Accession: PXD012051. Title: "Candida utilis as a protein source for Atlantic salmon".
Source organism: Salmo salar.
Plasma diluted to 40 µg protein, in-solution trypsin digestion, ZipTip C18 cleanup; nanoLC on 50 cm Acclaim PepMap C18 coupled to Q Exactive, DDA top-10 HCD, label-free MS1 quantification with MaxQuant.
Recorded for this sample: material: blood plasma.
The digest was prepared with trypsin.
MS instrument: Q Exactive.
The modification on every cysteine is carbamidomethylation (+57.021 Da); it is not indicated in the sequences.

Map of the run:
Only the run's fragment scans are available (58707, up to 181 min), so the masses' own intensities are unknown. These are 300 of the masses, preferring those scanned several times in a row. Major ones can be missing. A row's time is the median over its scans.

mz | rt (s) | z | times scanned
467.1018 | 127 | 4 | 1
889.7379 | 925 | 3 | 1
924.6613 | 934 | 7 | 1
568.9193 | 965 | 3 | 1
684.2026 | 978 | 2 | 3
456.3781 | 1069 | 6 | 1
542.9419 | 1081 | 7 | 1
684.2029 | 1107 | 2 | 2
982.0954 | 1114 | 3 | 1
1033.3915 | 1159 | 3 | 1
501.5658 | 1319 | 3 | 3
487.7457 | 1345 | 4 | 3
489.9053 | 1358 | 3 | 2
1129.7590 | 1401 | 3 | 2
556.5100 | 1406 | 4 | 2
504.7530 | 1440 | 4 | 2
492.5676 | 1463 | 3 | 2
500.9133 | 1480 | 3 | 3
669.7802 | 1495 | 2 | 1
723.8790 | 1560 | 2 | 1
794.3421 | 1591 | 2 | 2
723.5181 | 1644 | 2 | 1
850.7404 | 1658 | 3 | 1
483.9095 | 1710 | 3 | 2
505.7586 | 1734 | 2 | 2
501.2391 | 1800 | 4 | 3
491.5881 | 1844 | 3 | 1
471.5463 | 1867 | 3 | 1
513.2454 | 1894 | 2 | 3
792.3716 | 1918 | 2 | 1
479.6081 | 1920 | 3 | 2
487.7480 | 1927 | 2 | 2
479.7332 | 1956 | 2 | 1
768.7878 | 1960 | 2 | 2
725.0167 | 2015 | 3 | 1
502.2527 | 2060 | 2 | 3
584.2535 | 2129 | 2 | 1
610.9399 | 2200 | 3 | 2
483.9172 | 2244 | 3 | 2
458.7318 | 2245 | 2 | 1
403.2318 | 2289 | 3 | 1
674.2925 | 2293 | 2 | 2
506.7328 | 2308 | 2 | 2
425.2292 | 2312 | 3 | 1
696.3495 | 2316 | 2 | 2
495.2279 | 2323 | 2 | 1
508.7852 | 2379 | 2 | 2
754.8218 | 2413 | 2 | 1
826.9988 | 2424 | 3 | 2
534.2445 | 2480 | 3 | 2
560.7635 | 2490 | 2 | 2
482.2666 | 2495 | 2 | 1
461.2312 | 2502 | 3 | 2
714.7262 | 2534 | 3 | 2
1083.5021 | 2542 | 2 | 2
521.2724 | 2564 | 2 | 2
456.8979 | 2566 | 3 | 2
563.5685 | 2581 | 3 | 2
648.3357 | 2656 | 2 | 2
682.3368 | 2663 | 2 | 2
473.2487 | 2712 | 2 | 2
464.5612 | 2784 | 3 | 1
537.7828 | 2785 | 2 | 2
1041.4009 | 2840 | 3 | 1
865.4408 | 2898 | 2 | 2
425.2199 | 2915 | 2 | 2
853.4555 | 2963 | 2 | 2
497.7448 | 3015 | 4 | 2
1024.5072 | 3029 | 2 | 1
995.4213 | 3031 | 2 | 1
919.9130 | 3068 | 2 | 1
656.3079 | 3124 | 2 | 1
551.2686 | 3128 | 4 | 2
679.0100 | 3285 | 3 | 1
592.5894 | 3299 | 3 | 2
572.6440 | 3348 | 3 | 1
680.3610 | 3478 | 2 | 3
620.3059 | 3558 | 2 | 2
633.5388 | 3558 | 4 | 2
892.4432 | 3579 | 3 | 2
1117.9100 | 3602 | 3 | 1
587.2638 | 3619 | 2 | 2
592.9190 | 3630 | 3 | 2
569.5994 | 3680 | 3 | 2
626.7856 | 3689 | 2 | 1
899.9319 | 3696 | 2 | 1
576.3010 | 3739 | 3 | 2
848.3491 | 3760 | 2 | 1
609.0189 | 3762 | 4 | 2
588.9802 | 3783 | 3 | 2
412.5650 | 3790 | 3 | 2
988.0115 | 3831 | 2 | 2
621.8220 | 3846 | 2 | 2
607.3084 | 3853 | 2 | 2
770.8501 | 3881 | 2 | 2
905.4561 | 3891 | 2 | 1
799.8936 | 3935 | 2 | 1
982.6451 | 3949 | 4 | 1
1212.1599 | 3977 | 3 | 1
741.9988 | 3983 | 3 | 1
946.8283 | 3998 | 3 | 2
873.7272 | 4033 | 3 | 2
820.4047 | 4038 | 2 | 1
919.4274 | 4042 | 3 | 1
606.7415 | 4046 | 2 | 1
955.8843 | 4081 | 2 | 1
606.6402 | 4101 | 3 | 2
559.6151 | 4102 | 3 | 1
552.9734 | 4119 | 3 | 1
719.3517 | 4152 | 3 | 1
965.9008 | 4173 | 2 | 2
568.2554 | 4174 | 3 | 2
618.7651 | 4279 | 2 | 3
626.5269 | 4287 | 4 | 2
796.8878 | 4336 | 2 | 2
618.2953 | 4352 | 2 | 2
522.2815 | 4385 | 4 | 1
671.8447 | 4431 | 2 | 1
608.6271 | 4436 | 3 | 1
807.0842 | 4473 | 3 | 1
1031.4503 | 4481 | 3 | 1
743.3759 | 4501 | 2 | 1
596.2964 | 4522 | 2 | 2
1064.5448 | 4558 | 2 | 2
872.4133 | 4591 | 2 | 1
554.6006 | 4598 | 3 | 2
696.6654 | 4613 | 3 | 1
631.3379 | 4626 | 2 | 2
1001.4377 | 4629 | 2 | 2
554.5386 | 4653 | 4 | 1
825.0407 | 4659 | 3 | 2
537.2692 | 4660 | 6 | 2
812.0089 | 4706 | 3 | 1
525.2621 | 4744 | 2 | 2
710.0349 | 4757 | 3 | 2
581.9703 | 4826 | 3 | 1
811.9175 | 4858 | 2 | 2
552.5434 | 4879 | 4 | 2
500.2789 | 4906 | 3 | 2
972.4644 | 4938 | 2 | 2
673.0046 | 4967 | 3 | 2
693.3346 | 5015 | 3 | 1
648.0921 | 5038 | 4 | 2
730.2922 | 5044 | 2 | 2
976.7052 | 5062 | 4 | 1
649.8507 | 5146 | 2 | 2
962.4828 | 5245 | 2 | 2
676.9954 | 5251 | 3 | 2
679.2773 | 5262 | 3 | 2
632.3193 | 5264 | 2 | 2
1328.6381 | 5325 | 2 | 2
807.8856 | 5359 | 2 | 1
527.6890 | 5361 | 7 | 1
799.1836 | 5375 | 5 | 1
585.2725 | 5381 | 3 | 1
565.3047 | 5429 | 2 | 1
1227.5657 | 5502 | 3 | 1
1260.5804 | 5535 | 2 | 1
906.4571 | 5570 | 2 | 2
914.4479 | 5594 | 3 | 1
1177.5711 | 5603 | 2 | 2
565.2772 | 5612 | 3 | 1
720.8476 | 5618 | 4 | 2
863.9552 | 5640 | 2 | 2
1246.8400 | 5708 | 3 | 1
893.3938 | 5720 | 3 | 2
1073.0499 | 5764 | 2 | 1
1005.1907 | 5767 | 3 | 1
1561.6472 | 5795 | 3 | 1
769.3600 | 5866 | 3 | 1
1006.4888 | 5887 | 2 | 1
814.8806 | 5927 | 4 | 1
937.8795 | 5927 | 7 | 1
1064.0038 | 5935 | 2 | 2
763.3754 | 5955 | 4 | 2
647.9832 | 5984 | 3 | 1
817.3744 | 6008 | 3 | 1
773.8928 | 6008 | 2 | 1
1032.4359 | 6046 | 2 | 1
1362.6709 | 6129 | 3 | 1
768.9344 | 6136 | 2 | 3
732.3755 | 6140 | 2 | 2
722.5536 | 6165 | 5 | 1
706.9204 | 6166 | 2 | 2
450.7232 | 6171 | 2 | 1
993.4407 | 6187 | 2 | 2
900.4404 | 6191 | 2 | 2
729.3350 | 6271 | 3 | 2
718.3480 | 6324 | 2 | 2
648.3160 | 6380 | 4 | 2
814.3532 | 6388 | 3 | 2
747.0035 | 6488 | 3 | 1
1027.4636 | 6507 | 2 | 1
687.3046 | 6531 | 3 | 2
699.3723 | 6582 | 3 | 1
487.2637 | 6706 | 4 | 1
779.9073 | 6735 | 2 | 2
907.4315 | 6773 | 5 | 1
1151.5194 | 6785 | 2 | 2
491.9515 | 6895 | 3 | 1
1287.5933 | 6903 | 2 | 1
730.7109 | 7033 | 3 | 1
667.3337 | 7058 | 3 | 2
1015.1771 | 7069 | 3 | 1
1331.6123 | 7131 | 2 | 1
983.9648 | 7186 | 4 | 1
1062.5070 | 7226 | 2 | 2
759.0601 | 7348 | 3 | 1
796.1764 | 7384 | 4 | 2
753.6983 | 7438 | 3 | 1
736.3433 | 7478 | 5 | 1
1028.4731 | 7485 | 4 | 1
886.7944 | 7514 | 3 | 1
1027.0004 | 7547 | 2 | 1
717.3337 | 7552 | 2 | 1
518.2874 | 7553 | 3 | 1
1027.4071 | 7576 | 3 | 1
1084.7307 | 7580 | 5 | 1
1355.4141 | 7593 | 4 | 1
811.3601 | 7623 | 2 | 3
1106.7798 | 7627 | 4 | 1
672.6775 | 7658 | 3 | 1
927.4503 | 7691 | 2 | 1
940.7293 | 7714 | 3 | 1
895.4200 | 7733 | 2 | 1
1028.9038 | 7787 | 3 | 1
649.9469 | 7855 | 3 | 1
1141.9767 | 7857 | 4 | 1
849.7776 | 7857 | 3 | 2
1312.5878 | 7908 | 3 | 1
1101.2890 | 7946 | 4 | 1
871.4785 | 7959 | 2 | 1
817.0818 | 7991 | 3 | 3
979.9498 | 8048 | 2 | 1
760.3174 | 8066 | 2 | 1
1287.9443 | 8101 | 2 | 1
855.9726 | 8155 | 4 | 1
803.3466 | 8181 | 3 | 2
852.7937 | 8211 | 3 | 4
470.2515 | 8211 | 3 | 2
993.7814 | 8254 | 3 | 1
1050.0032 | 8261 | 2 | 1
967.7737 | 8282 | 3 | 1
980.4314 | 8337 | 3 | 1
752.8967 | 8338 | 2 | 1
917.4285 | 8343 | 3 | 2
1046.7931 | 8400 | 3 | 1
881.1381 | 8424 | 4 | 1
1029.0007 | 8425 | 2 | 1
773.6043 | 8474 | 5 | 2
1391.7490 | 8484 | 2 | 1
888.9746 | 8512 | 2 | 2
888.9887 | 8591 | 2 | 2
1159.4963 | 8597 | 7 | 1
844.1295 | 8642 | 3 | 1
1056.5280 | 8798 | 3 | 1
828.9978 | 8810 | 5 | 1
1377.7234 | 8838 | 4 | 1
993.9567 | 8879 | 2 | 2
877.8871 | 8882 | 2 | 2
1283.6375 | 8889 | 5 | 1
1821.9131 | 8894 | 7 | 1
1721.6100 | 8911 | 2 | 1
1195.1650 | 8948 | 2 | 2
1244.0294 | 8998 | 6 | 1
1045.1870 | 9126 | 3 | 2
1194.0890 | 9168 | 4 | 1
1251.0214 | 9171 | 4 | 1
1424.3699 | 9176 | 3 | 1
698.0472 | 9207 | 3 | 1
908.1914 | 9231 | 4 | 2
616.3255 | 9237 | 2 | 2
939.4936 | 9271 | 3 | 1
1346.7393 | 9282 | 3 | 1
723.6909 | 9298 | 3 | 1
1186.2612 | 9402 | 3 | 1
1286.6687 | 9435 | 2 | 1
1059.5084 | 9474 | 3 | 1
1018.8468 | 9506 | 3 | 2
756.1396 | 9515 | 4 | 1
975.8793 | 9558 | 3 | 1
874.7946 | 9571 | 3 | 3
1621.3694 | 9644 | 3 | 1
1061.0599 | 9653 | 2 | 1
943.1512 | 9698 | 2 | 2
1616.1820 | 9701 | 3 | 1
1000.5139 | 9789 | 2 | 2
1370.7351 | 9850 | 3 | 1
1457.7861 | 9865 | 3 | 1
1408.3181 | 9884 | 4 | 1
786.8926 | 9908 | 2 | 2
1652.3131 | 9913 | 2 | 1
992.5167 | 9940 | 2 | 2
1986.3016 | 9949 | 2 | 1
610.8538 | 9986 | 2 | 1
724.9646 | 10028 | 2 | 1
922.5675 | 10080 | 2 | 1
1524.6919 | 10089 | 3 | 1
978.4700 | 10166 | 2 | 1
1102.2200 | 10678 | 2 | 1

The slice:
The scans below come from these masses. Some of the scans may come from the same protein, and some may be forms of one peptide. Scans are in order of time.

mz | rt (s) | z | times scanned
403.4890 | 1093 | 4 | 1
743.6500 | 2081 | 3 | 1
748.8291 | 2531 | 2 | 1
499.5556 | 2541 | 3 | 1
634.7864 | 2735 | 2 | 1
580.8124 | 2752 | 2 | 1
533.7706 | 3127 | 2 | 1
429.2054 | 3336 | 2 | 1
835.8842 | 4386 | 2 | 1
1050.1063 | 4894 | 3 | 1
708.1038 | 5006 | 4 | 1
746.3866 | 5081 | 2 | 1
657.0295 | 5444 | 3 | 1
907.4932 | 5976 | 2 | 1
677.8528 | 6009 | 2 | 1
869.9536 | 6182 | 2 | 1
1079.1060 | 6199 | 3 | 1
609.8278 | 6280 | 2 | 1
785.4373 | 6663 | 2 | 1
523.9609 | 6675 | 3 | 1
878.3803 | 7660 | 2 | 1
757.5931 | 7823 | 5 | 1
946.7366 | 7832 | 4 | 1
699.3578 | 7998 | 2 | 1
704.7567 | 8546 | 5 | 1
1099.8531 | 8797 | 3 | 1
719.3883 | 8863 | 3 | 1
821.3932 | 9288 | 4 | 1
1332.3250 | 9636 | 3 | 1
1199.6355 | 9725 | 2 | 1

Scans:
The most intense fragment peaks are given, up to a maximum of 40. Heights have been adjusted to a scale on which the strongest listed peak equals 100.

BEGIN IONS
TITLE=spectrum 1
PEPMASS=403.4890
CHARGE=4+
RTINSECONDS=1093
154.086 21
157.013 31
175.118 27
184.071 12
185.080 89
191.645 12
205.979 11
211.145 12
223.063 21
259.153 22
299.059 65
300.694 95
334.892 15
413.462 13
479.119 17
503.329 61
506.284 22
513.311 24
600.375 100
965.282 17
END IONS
Candidate: SSLRPLKNDPTVKR, tentative
Ion assignments: 175.118 is y1 | 503.329 is y4 | 600.375 is y5 | 300.694 is y5²⁺ | 506.284 is b9²⁺ | 211.145 is int. PL

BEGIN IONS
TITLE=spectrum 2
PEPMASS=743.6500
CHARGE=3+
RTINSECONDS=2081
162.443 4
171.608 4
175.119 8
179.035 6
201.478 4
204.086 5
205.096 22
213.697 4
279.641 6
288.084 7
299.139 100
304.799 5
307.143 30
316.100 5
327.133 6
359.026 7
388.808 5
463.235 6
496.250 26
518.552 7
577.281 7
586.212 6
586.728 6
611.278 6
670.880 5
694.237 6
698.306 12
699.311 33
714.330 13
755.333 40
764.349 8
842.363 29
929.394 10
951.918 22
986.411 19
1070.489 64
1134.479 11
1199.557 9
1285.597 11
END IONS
Candidate: YYDGDACVSKPCVHNGVCK, good
Ion assignments: 307.143 is y2 | 463.235 is y4 | 577.281 is y5 | 714.330 is y6 | 1070.489 is y9 | 1285.597 is y11 | 951.918 is y17²⁺ | 327.133 is b2 | 764.349 is y13-NH3²⁺ | 299.139 is a2 | 288.084 is int. DGD

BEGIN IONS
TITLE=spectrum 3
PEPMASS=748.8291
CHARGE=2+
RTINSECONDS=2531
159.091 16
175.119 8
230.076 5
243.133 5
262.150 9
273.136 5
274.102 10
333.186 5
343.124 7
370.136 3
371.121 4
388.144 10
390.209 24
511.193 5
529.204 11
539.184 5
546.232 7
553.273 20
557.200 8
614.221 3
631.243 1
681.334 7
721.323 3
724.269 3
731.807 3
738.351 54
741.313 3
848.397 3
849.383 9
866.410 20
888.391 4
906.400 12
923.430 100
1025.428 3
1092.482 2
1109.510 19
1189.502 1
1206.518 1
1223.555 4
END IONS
Candidate: TGDNWGQGQYGASR, firm
Ion assignments: 175.119 is y1 | 262.150 is y2 | 333.186 is y3 | 390.209 is y4 | 553.273 is y5 | 681.334 is y6 | 738.351 is y7 | 866.410 is y8 | 923.430 is y9 | 1109.510 is y10 | 1223.555 is y11 | 274.102 is b3 | 388.144 is b4 | 631.243 is b6 | 721.323 is y7-NH3 | 848.397 is y8-H2O | 849.383 is y8-NH3 | 906.400 is y9-NH3 | 1092.482 is y10-NH3 | 1206.518 is y11-NH3 | 370.136 is b4-H2O | 371.121 is b4-NH3 | 557.200 is b5-NH3 | 614.221 is b6-NH3 | 230.076 is int. DN | 159.091 is imm(W)

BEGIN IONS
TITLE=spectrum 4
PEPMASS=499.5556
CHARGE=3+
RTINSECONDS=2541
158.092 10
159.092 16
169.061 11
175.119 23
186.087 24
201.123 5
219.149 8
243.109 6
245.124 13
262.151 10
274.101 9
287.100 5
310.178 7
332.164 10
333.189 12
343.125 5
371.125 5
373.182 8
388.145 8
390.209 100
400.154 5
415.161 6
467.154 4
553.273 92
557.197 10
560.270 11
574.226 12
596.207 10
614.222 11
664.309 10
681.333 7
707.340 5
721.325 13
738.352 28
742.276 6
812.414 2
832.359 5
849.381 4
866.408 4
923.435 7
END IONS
The same neutral mass as scan 3, at another charge and at about the same time. The peaks in common include that scan's y2, y3, y4, y5, y6, y7, y8 and y9.
Candidate: TGDNWGQGQYGASR, firm
Ion assignments: 175.119 is y1 | 262.151 is y2 | 333.189 is y3 | 390.209 is y4 | 553.273 is y5 | 681.333 is y6 | 738.352 is y7 | 866.408 is y8 | 923.435 is y9 | 274.101 is b3 | 388.145 is b4 | 574.226 is b5 | 158.092 is y1-NH3 | 245.124 is y2-NH3 | 373.182 is y4-NH3 | 664.309 is y6-NH3 | 332.164 is y6-H2O²⁺ | 721.325 is y7-NH3 | 849.381 is y8-NH3 | 371.125 is b4-NH3 | 557.197 is b5-NH3 | 614.222 is b6-NH3 | 742.276 is b7-NH3 | 186.087 is int. GQ | 243.109 is int. GQG | 287.100 is int. GDN | 159.092 is imm(W)

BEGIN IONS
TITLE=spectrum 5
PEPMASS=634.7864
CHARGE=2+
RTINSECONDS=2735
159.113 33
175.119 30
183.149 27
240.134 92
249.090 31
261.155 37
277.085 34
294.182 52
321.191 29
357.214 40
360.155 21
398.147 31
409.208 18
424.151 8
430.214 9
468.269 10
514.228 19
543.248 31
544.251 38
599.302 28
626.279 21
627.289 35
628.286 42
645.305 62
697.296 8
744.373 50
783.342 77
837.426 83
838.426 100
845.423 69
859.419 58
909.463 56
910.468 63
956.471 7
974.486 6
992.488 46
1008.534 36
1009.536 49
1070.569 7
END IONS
Candidate: M[Oxidation]EFTVNQNNR, firm
Ion assignments: 175.119 is y1 | 645.305 is y5 | 744.373 is y6 | 845.423 is y7 | 992.488 is y8 | 277.085 is b2 | 424.151 is b3 | 974.486 is y8-H2O | 360.155 is b3-CH4SO | 249.090 is a2 | 626.279 is prec-NH3²⁺

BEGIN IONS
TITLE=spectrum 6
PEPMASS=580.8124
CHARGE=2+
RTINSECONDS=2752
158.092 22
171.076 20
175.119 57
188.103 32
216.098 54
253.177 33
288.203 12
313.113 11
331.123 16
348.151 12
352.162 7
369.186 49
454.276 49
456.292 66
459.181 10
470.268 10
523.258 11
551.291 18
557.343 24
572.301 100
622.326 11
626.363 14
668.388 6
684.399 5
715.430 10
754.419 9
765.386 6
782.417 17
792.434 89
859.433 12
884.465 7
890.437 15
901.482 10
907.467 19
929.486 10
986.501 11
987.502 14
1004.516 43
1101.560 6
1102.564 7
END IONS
Candidate: RPDGLVSGFGR, firm
Ion assignments: 175.119 is y1 | 523.258 is y5 | 622.326 is y6 | 792.434 is y8 | 907.467 is y9 | 1004.516 is y10 | 369.186 is b3 | 782.417 is b8 | 929.486 is b9 | 986.501 is b10 | 158.092 is y1-NH3 | 890.437 is y9-NH3 | 987.502 is y10-NH3 | 352.162 is b3-NH3 | 765.386 is b8-NH3 | 754.419 is a8 | 901.482 is a9 | 572.301 is prec-NH3²⁺

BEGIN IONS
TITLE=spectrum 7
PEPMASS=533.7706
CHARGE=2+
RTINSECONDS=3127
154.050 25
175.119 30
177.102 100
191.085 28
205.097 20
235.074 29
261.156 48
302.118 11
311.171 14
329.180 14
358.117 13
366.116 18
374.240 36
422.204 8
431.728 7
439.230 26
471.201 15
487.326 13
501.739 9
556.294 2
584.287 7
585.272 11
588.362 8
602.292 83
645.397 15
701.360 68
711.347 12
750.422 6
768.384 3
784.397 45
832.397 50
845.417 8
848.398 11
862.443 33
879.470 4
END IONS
Candidate: GFCGGTILNK, firm
Ion assignments: 261.156 is y2 | 374.240 is y3 | 487.326 is y4 | 588.362 is y5 | 645.397 is y6 | 862.443 is y8 | 431.728 is y8²⁺ | 205.097 is b2 | 845.417 is y8-NH3 | 177.102 is a2 | 329.180 is int. GGTI
Likely also present: SM[Oxidation]MVYYTR, 2+, precursor 533.74. Ions: 175.119 is y1 | 235.074 is b2 | 366.116 is b3 | 439.230 is y3 | 602.292 is y4 | 701.360 is y5 | 832.397 is y6

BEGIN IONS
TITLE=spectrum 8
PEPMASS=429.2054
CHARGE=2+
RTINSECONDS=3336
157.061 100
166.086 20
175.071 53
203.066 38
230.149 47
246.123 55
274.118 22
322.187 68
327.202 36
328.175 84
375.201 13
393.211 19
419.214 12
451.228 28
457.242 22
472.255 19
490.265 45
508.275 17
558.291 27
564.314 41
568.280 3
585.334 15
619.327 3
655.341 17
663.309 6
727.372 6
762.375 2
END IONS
Candidate: SDPTKYF, good
Ion assignments: 166.086 is y1 | 457.242 is y3 | 558.291 is y4 | 655.341 is y5 | 328.175 is y5²⁺ | 203.066 is b2 | 175.071 is a2 | 327.202 is int. PTK | 375.201 is int. TKY-H2O | 393.211 is int. TKY | 490.265 is int. PTKY

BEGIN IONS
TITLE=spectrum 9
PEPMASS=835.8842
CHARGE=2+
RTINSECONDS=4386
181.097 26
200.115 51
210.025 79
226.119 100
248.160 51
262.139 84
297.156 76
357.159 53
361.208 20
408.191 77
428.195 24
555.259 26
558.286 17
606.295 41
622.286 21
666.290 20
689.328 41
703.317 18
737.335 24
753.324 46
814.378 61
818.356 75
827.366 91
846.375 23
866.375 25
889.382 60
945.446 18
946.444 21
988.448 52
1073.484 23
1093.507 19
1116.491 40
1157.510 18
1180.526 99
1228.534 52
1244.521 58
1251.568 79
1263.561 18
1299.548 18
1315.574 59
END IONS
Candidate: [Carbamyl]-RPGSFDDAVQFCTK, fair
Ion assignments: 248.160 is y2 | 408.191 is y3 | 555.259 is y4 | 200.115 is b1 | 703.317 is b6 | 889.382 is b8 | 988.448 is b9 | 1263.561 is b11 | 666.290 is y5-NH3 | 827.366 is prec-NH3²⁺

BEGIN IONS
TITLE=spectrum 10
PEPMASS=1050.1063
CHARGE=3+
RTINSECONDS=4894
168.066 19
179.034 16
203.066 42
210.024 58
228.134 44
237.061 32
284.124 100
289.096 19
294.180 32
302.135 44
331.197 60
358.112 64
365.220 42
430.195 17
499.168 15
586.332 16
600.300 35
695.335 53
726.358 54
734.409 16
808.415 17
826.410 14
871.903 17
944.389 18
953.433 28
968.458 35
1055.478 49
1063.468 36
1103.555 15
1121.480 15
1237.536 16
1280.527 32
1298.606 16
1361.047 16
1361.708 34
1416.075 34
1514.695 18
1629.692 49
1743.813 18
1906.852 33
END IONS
Candidate: DSVQCSCADGYYLDTDDKSCLSNEAFK, good
Ion assignments: 294.180 is y2 | 365.220 is y3 | 695.335 is y6 | 808.415 is y7 | 968.458 is y8 | 1055.478 is y9 | 1298.606 is y11 | 1514.695 is y13 | 1629.692 is y14 | 871.903 is y15²⁺ | 953.433 is y16²⁺ | 1063.468 is y18²⁺ | 203.066 is b2 | 302.135 is b3 | 430.195 is b4 | 284.124 is b3-H2O | 228.134 is int. VQ | 289.096 is int. QC

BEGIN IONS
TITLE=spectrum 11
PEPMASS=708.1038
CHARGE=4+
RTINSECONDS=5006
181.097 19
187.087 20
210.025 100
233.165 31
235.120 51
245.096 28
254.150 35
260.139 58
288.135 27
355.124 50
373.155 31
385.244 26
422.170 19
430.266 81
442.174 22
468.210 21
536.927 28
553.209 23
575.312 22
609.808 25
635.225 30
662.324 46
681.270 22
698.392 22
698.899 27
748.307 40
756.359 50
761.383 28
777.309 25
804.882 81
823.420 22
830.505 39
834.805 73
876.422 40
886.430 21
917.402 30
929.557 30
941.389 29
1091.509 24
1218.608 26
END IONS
Candidate: IGTLLPM[Oxidation]QSVYPGITSHVHVQMCDK as its M+2 isotope, fair
Ion assignments: 422.170 is y3 | 553.209 is y4 | 681.270 is y5 | 917.402 is y7 | 756.359 is y13²⁺ | 804.882 is y14²⁺ | 536.927 is y14³⁺ | 886.430 is y15²⁺ | 385.244 is b4 | 254.150 is b3-H2O | 373.155 is int. PM[Oxidation]Q

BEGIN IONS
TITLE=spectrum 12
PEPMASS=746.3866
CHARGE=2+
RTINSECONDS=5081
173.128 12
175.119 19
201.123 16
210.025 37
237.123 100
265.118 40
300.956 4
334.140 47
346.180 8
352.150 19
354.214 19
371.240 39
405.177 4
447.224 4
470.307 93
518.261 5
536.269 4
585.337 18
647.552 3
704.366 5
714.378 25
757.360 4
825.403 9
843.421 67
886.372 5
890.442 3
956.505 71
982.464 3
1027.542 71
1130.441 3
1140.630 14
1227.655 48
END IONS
Candidate: TYSLAIEEDVPVR, firm
Ion assignments: 175.119 is y1 | 371.240 is y3 | 470.307 is y4 | 585.337 is y5 | 714.378 is y6 | 843.421 is y7 | 956.505 is y8 | 1027.542 is y9 | 1140.630 is y10 | 1227.655 is y11 | 265.118 is b2 | 352.150 is b3 | 536.269 is b5 | 354.214 is y3-NH3 | 825.403 is y7-H2O | 334.140 is b3-H2O | 447.224 is b4-H2O | 518.261 is b5-H2O | 237.123 is a2 | 173.128 is int. SL-CO | 201.123 is int. SL

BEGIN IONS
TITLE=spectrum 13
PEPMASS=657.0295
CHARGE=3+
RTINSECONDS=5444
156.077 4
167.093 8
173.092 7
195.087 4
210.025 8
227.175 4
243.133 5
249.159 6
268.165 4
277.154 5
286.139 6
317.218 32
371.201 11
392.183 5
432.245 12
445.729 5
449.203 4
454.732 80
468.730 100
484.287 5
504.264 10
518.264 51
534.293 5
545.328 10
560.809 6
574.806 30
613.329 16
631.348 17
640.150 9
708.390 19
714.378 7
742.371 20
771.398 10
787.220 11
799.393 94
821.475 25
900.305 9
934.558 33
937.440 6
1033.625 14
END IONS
Candidate: RVDLEEGHVIIYIDGLK, tentative / RVDLEEGHVIIYLDGLK, tentative
These differ only by I and L, which have the same mass.
Ion assignments for the first candidate: 317.218 is y3 | 432.245 is y4 | 545.328 is y5 | 708.390 is y6 | 821.475 is y7 | 934.558 is y8 | 1033.625 is y9 | 371.201 is b3 | 484.287 is b4 | 613.329 is b5 | 742.371 is b6 | 799.393 is b7 | 468.730 is b8²⁺ | 518.264 is b9²⁺ | 574.806 is b10²⁺ | 631.348 is b11²⁺ | 714.378 is a6 | 771.398 is a7 | 167.093 is int. GH-CO | 195.087 is int. GH | 227.175 is int. II | 243.133 is int. LE | 249.159 is int. IY-CO | 277.154 is int. IY | 286.139 is int. IDG | 392.183 is int. YID | 449.203 is int. YIDG

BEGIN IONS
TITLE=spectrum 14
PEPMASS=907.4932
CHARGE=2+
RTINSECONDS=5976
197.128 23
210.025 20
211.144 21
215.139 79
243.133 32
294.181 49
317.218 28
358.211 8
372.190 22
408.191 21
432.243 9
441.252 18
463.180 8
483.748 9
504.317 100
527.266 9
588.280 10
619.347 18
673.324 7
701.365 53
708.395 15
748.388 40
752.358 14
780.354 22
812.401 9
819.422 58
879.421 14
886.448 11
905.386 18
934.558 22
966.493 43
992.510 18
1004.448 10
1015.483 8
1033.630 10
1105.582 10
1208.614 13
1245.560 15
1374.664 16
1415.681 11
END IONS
Candidate: VDLEEGHVIIYIDGLK as its M+1 isotope, tentative / VDLEEGHVIIYLDGLK as its M+1 isotope, tentative
These differ only by I and L, which have the same mass.
Ion assignments for the first candidate: 317.218 is y3 | 432.243 is y4 | 708.395 is y6 | 934.558 is y8 | 1033.630 is y9 | 780.354 is b7 | 879.421 is b8 | 992.510 is b9 | 1105.582 is b10 | 752.358 is a7

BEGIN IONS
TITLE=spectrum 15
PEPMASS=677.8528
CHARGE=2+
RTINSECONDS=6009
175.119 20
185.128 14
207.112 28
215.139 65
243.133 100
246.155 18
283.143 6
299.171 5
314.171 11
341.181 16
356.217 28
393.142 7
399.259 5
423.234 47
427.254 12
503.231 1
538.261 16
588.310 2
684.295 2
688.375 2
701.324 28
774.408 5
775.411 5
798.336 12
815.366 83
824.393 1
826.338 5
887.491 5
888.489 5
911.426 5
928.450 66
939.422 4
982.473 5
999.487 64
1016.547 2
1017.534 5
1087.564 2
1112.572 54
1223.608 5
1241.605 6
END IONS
Candidate: LELAINYDFTR, firm
Ion assignments: 175.119 is y1 | 423.234 is y3 | 538.261 is y4 | 701.324 is y5 | 815.366 is y6 | 928.450 is y7 | 999.487 is y8 | 1112.572 is y9 | 1241.605 is y10 | 243.133 is b2 | 356.217 is b3 | 427.254 is b4 | 684.295 is y5-NH3 | 798.336 is y6-NH3 | 911.426 is y7-NH3 | 1223.608 is y10-H2O | 215.139 is a2 | 399.259 is a4 | 185.128 is int. LA | 299.171 is int. AIN | 314.171 is int. ELA | 393.142 is int. NYD

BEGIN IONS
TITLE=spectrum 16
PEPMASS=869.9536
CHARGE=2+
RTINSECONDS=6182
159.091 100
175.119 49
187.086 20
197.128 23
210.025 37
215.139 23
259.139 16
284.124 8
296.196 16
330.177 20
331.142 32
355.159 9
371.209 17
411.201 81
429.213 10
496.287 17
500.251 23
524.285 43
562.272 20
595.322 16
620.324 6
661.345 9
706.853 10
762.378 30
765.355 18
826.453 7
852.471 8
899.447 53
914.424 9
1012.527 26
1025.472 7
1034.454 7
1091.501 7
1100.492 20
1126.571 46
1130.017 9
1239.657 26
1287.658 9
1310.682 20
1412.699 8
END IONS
Candidate: ELWAINLHTVSGWGR, firm
Ion assignments: 175.119 is y1 | 562.272 is y5 | 661.345 is y6 | 762.378 is y7 | 899.447 is y8 | 1012.527 is y9 | 1126.571 is y10 | 1239.657 is y11 | 620.324 is y11²⁺ | 1310.682 is y12 | 429.213 is b3 | 500.251 is b4 | 411.201 is b3-H2O | 595.322 is b5-H2O | 215.139 is a2 | 331.142 is int. SGW | 371.209 is int. LWA | 159.091 is imm(W)

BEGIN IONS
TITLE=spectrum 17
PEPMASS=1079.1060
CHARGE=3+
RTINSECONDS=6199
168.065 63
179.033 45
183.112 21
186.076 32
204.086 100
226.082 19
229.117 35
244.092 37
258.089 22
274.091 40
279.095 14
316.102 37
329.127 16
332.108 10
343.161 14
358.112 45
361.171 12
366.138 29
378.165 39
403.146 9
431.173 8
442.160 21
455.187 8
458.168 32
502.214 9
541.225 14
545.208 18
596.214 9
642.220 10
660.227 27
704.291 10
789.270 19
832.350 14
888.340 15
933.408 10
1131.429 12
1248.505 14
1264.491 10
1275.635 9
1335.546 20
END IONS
Candidate: VYDYYQTSDEAVSEYSSPCAESDEVNEV, good
Ion assignments: 361.171 is y3 | 1248.505 is y11 | 378.165 is b3 | 541.225 is b4 | 704.291 is b5 | 832.350 is b6 | 933.408 is b7 | 1264.491 is b10 | 1335.546 is b11 | 229.117 is y2-H2O | 343.161 is y3-H2O | 329.127 is int. PCA | 332.108 is int. SDE | 403.146 is int. SDEA | 431.173 is int. SDEV | 442.160 is int. YDY | 458.168 is int. PCAE | 660.227 is int. PCAESD

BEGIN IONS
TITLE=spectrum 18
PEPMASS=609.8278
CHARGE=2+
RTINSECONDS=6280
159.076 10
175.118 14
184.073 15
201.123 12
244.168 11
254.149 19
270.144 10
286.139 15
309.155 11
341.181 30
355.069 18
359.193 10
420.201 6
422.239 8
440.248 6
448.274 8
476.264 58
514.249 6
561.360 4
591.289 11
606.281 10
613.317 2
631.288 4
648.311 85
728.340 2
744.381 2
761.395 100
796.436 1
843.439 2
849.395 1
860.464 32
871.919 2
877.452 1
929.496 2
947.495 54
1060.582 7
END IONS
Candidate: ASLSVLGDLMGR, firm
Ion assignments: 175.118 is y1 | 476.264 is y4 | 591.289 is y5 | 648.311 is y6 | 761.395 is y7 | 860.464 is y8 | 947.495 is y9 | 1060.582 is y10 | 159.076 is b2 | 359.193 is b4 | 631.288 is y6-NH3 | 843.439 is y8-NH3 | 254.149 is b3-H2O | 341.181 is b4-H2O | 440.248 is b5-H2O | 201.123 is int. SL | 286.139 is int. LGD

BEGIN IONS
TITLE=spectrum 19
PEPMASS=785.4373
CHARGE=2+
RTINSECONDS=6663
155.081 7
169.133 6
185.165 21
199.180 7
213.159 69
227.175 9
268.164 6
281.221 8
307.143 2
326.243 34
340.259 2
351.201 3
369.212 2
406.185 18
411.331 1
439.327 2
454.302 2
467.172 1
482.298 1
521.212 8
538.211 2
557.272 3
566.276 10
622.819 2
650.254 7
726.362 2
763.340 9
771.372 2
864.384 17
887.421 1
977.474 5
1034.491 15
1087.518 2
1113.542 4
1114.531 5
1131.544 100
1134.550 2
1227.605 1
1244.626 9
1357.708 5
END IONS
Candidate: VLILPGLTLEDCAR, firm
Ion assignments: 406.185 is y3 | 521.212 is y4 | 650.254 is y5 | 763.340 is y6 | 864.384 is y7 | 977.474 is y8 | 1034.491 is y9 | 1131.544 is y10 | 566.276 is y10²⁺ | 1244.626 is y11 | 622.819 is y11²⁺ | 1357.708 is y12 | 213.159 is b2 | 326.243 is b3 | 439.327 is b4 | 1113.542 is y10-H2O | 557.272 is y10-H2O²⁺ | 1227.605 is y11-NH3 | 185.165 is a2 | 411.331 is a4 | 155.081 is int. PG | 199.180 is int. LI-CO | 227.175 is int. LI | 268.164 is int. LPG | 340.259 is int. LIL | 369.212 is int. PGLT | 482.298 is int. PGLTL

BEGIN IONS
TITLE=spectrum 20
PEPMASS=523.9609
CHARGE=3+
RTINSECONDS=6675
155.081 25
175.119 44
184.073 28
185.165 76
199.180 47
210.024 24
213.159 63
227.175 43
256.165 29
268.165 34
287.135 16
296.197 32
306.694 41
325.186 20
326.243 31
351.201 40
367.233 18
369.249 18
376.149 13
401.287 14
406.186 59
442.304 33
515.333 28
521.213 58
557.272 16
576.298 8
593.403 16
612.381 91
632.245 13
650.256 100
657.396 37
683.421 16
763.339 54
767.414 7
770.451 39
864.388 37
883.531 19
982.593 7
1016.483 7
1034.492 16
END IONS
Same neutral mass as scan 19, at another charge and at about the same time. Recurring here: that scan's b2, b3, y3, y4, y5, y6, y7 and y9.
Candidate: VLILPGLTLEDCAR, firm
Ion assignments: 175.119 is y1 | 406.186 is y3 | 521.213 is y4 | 650.256 is y5 | 763.339 is y6 | 864.388 is y7 | 1034.492 is y9 | 213.159 is b2 | 326.243 is b3 | 593.403 is b6 | 632.245 is y5-H2O | 1016.483 is y9-H2O | 557.272 is y10-H2O²⁺ | 185.165 is a2 | 155.081 is int. PG | 199.180 is int. LI-CO | 227.175 is int. LI | 268.165 is int. LPG

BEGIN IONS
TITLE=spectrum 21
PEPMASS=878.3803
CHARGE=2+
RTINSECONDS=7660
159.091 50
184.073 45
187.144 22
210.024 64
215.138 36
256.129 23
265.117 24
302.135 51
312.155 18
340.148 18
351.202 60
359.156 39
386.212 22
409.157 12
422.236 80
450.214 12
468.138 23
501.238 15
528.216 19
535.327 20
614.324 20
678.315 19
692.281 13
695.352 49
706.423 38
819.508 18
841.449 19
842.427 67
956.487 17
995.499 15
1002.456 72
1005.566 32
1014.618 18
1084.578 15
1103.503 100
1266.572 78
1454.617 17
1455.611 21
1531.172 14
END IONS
Candidate: DGIGM[Oxidation]YTCFCLAGFK, firm
Ion assignments: 351.202 is y3 | 422.236 is y4 | 535.327 is y5 | 695.352 is y6 | 842.427 is y7 | 1002.456 is y8 | 1103.503 is y9 | 1266.572 is y10 | 678.315 is y6-NH3 | 265.117 is int. YT | 409.157 is int. TCF | 468.138 is int. CFC

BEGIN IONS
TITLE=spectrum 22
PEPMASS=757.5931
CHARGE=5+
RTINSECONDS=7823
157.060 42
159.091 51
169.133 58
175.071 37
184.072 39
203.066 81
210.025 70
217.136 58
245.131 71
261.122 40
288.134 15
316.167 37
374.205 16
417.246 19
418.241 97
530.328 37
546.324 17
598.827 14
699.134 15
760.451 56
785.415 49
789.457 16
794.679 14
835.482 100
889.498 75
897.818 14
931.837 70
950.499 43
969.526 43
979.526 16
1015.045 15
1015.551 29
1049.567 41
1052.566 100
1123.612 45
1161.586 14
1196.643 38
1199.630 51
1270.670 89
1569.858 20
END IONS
Candidate: SDESGNTWLTSFVLKSFGGAKPYIFVDPAHIAQAK as its M+2 isotope, good
Ion assignments: 417.246 is y4 | 530.328 is y5 | 835.482 is y8 | 418.241 is y8²⁺ | 950.499 is y9 | 1049.567 is y10 | 1196.643 is y11 | 598.827 is y11²⁺ | 1569.858 is y14 | 785.415 is y14²⁺ | 1015.551 is y19²⁺ | 897.818 is y25³⁺ | 203.066 is b2 | 175.071 is a2 | 374.205 is int. PYI | 159.091 is imm(W)

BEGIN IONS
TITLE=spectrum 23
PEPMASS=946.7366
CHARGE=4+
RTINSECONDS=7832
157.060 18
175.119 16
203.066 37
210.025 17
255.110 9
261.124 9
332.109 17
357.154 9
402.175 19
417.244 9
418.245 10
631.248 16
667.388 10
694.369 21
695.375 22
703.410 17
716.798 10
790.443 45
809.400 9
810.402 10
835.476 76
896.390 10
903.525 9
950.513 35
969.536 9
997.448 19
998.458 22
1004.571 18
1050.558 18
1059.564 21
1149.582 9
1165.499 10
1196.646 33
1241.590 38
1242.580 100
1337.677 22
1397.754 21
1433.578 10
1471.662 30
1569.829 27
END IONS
Candidate: SDESGNTWLTSFVLKSFGGAKPYIFVDPAHIAQAK as its M+2 isotope, tentative / SDESGN[Deamidated]TWLTSFVLKSFGGAKPYIFVDPAHIAQAK as its M+1 isotope, speculative
The 1 Da shift has two readings: isotope or deamidation.
Ion assignments for the first candidate: 417.244 is y4 | 667.388 is y6 | 835.476 is y8 | 418.245 is y8²⁺ | 950.513 is y9 | 1196.646 is y11 | 1569.829 is y14 | 203.066 is b2 | 332.109 is b3 | 1050.558 is y20-NH3²⁺ | 402.175 is int. NTW

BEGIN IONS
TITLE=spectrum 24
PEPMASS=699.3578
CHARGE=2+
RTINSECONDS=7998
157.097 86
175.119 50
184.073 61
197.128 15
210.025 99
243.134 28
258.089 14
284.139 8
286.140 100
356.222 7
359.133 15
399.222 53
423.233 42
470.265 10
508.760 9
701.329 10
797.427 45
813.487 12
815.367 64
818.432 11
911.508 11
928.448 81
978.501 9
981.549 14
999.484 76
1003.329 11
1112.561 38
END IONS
Against scan 15, this peptide measures about 43.01 Da heavier. Recurring here: that scan's y1, y3, y5, y6, y7, y8 and y9. Shifted by that mass: scan 15's b2 to 286.140, b3 to 399.222, b4 to 470.265.
Candidate: [Carbamyl]-LELAINYDFTR, good
Ion assignments: 175.119 is y1 | 423.233 is y3 | 701.329 is y5 | 815.367 is y6 | 928.448 is y7 | 999.484 is y8 | 1112.561 is y9 | 157.097 is b1 | 286.140 is b2 | 399.222 is b3 | 470.265 is b4 | 243.134 is int. EL

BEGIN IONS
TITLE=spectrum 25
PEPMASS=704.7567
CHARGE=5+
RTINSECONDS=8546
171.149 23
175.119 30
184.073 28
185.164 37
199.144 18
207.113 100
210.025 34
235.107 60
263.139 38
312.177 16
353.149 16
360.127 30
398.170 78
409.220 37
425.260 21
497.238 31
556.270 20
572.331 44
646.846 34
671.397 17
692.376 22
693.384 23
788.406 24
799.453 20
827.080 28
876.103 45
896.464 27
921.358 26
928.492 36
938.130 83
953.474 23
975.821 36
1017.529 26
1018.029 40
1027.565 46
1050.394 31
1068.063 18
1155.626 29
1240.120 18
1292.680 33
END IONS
Candidate: SFYVVLGEFDTEVKDGQEAIHQVEQVFIHR, firm
Ion assignments: 175.119 is y1 | 312.177 is y2 | 425.260 is y3 | 572.331 is y4 | 671.397 is y5 | 799.453 is y6 | 928.492 is y7 | 1027.565 is y8 | 1155.626 is y9 | 1292.680 is y10 | 646.846 is y10²⁺ | 953.474 is y16²⁺ | 1017.529 is y17²⁺ | 788.406 is y20³⁺ | 235.107 is b2 | 398.170 is b3 | 497.238 is b4 | 207.113 is a2 | 171.149 is int. VV-CO | 199.144 is int. VV | 263.139 is int. YV | 1018.029 is y17²⁺ iso1

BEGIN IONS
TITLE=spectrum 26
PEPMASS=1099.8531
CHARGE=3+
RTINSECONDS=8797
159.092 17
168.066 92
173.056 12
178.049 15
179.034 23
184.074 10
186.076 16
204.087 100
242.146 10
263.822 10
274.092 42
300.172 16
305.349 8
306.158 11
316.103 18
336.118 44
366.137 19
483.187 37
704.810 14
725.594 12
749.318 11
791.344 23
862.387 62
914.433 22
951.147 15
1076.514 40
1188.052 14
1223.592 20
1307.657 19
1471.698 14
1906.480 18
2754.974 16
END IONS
Candidate: AAVSDQLDNTYTM[Oxidation]ALLSYTFTLAQNQDMR, good
Ion assignments: 306.158 is y2 | 791.344 is y6 | 862.387 is y7 | 1076.514 is y9 | 1223.592 is y10 | 242.146 is b3 | 914.433 is b9 | 483.187 is int. YTM[Oxidation]A

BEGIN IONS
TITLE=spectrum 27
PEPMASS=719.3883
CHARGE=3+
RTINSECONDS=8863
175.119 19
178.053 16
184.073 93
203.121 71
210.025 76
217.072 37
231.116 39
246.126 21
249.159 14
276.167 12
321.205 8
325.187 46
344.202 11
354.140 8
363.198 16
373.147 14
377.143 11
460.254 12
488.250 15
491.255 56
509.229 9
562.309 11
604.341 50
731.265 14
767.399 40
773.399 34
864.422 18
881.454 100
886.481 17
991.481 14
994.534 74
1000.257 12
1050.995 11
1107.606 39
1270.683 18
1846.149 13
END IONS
Candidate: MVLFAPNIYILNYLQSTR, firm
Ion assignments: 175.119 is y1 | 276.167 is y2 | 363.198 is y3 | 491.255 is y4 | 604.341 is y5 | 767.399 is y6 | 881.454 is y7 | 994.534 is y8 | 1107.606 is y9 | 1270.683 is y10 | 231.116 is b2 | 344.202 is b3 | 562.309 is b5 | 773.399 is b7 | 886.481 is b8 | 864.422 is y7-NH3 | 203.121 is a2 | 325.187 is int. PNI | 488.250 is int. PNIY

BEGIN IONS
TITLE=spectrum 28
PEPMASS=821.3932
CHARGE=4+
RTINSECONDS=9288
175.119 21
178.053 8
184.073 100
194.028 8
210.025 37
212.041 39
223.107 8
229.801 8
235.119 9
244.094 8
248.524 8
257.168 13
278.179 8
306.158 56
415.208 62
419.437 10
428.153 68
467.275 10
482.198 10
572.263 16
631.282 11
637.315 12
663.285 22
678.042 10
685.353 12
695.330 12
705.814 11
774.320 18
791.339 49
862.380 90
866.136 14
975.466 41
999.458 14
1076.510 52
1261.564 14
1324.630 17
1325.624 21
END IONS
Candidate: AAVSDQLDNTYTMALLSYTFTLAQNQDMR as its M+1 isotope, good
Ion assignments: 175.119 is y1 | 306.158 is y2 | 663.285 is y5 | 791.339 is y6 | 862.380 is y7 | 975.466 is y8 | 1076.510 is y9 | 1324.630 is y11 | 572.263 is b6 | 685.353 is b7 | 774.320 is y6-NH3 | 1261.564 is b12-H2O | 244.094 is int. DQ | 1325.624 is y11 iso1

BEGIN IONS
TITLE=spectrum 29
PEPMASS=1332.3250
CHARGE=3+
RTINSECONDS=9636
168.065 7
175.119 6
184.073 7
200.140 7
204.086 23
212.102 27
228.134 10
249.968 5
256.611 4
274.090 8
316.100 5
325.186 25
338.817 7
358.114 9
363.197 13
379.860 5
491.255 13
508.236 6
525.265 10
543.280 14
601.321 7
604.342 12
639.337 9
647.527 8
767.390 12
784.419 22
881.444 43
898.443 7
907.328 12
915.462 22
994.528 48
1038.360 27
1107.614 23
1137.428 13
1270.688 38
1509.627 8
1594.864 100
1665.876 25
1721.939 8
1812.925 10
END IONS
Candidate: NLDSLLQMPYGCGEQNM[Oxidation]VLFAPNIYILNYLQSTR as its M+3 isotope, fair
Ion assignments: 175.119 is y1 | 363.197 is y3 | 491.255 is y4 | 604.342 is y5 | 767.390 is y6 | 881.444 is y7 | 994.528 is y8 | 1107.614 is y9 | 1270.688 is y10 | 1594.864 is y13 | 1665.876 is y14 | 228.134 is b2 | 543.280 is b5 | 784.419 is b7 | 915.462 is b8 | 525.265 is b5-H2O | 639.337 is b6-NH3 | 898.443 is b8-NH3 | 200.140 is a2 | 212.102 is int. PN | 325.186 is int. PNI

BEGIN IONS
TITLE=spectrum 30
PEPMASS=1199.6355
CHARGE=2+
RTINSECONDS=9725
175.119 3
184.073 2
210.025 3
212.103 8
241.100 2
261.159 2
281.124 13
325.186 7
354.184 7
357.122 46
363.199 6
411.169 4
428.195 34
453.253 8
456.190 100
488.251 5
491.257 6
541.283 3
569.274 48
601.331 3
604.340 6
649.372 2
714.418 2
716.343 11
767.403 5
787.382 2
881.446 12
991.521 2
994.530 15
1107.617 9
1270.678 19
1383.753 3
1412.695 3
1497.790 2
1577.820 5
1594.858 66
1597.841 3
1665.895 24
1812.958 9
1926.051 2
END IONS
Compared with scan 27, this peptide measures about 242.11 Da heavier. Shared peaks include that scan's y3, y4, y5, y6, y7, y8, y9 and y10.
Candidate: QNMVLFAPNIYILNYLQSTR, firm
Ion assignments: 175.119 is y1 | 363.199 is y3 | 491.257 is y4 | 604.340 is y5 | 767.403 is y6 | 881.446 is y7 | 994.530 is y8 | 1107.617 is y9 | 1270.678 is y10 | 1383.753 is y11 | 1594.858 is y13 | 1665.895 is y14 | 1812.958 is y15 | 1926.051 is y16 | 1577.820 is y13-NH3 | 357.122 is b3-NH3 | 456.190 is b4-NH3 | 569.274 is b5-NH3 | 716.343 is b6-NH3 | 787.382 is b7-NH3 | 212.103 is int. PN | 261.159 is int. LF | 325.186 is int. PNI | 488.251 is int. PNIY | 601.331 is int. PNIYI | 714.418 is int. PNIYIL

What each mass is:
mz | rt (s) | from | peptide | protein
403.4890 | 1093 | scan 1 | SSLRPLKNDPTVKR (uncertain) | Alpha-2-macroglobulin isoform X1 (A0ABM3FAX4), if the peptide is right
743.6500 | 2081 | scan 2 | YYDGDACVSKPCVHNGVCK | f10
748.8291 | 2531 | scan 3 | TGDNWGQGQYGASR | Leukocyte cell-derived chemotaxin-2 isoform X1 (A0A1S3RSY3)
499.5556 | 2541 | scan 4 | TGDNWGQGQYGASR | Leukocyte cell-derived chemotaxin-2 isoform X1 (A0A1S3RSY3)
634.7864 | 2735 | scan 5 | M[Oxidation]EFTVNQNNR | Alpha-2-macroglobulin isoform X1 (A0ABM3FAX4)
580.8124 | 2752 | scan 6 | RPDGLVSGFGR | f10
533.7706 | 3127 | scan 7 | GFCGGTILNK | f10
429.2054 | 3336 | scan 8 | SDPTKYF | Leukocyte cell-derived chemotaxin-2 isoform X1 (A0A1S3RSY3)
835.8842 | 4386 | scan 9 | [Carbamyl]-RPGSFDDAVQFCTK (uncertain) | MBL2, if the peptide is right
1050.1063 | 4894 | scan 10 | DSVQCSCADGYYLDTDDKSCLSNEAFK | f10
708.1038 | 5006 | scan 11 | IGTLLPM[Oxidation]QSVYPGITSHVHVQMCDK as its M+2 isotope (uncertain) | Leukocyte cell-derived chemotaxin-2 isoform X1 (A0A1S3RSY3), if the peptide is right
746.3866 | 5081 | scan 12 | TYSLAIEEDVPVR | Alpha-2-macroglobulin isoform X1 (A0ABM3FAX4)
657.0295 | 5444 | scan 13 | RVDLEEGHVIIYIDGLK (I or L uncertain) | Alpha-2-macroglobulin isoform X1 (A0ABM3FAX4)
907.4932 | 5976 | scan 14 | VDLEEGHVIIYIDGLK as its M+1 isotope (I or L uncertain) | Alpha-2-macroglobulin isoform X1 (A0ABM3FAX4)
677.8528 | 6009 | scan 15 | LELAINYDFTR | MBL2
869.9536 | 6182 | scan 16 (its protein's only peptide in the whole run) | ELWAINLHTVSGWGR | Coagulation factor VII (A0A1S3MXD2) (rests on one peptide)
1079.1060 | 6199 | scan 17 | VYDYYQTSDEAVSEYSSPCAESDEVNEV | Alpha-2-macroglobulin isoform X1 (A0ABM3FAX4)
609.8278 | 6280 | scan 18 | ASLSVLGDLMGR | Alpha-2-macroglobulin isoform X1 (A0ABM3FAX4)
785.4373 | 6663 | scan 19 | VLILPGLTLEDCAR | Hepatocyte growth factor-like protein isoform X1 (A0A1S3LE48)
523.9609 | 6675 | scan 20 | VLILPGLTLEDCAR | Hepatocyte growth factor-like protein isoform X1 (A0A1S3LE48)
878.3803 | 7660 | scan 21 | DGIGM[Oxidation]YTCFCLAGFK | f10
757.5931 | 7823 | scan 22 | SDESGNTWLTSFVLKSFGGAKPYIFVDPAHIAQAK as its M+2 isotope | Alpha-2-macroglobulin isoform X1 (A0ABM3FAX4)
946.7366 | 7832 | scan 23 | SDESGNTWLTSFVLKSFGGAKPYIFVDPAHIAQAK as its M+2 isotope (uncertain) | Alpha-2-macroglobulin isoform X1 (A0ABM3FAX4), if the peptide is right
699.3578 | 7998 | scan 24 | [Carbamyl]-LELAINYDFTR | MBL2
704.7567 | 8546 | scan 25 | SFYVVLGEFDTEVKDGQEAIHQVEQVFIHR | f10
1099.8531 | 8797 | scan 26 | AAVSDQLDNTYTM[Oxidation]ALLSYTFTLAQNQDMR | Alpha-2-macroglobulin isoform X1 (A0ABM3FAX4)
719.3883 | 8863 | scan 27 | MVLFAPNIYILNYLQSTR | Alpha-2-macroglobulin isoform X1 (A0ABM3FAX4)
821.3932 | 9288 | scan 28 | AAVSDQLDNTYTMALLSYTFTLAQNQDMR as its M+1 isotope | Alpha-2-macroglobulin isoform X1 (A0ABM3FAX4)
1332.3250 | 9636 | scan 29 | NLDSLLQMPYGCGEQNM[Oxidation]VLFAPNIYILNYLQSTR as its M+3 isotope (uncertain) | Alpha-2-macroglobulin isoform X1 (A0ABM3FAX4), if the peptide is right
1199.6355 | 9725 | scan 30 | QNMVLFAPNIYILNYLQSTR | Alpha-2-macroglobulin isoform X1 (A0ABM3FAX4)

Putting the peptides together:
- Scans 2, 6, 7, 10, 21 and 25: 6 peptides of coagulation factor Xa (f10, A0A1S3MXE9). These scans cover residues 81-114, 142-168, 261-270, 285-314 and 358-368 of its 493 residues.
- Scans 3, 4 and 8: 2 peptides of Leukocyte cell-derived chemotaxin-2 isoform X1 (LOC106604583, A0A1S3RSY3). These scans cover residues 81-94 and 193-199 of its 199 residues. Scan 11 may belong here too.
- Scans 5, 12, 13, 14, 17, 18, 22, 26, 27, 28 and 30: 10 peptides of Alpha-2-macroglobulin isoform X1 (LOC106612540, A0ABM3FAX4). These scans cover residues 985-996, 1014-1033, 1070-1104, 1167-1195, 1310-1319, 1426-1442, 1448-1460 and 1469-1496 of its 1496 residues. Scans 1, 23 and 29 may belong here too.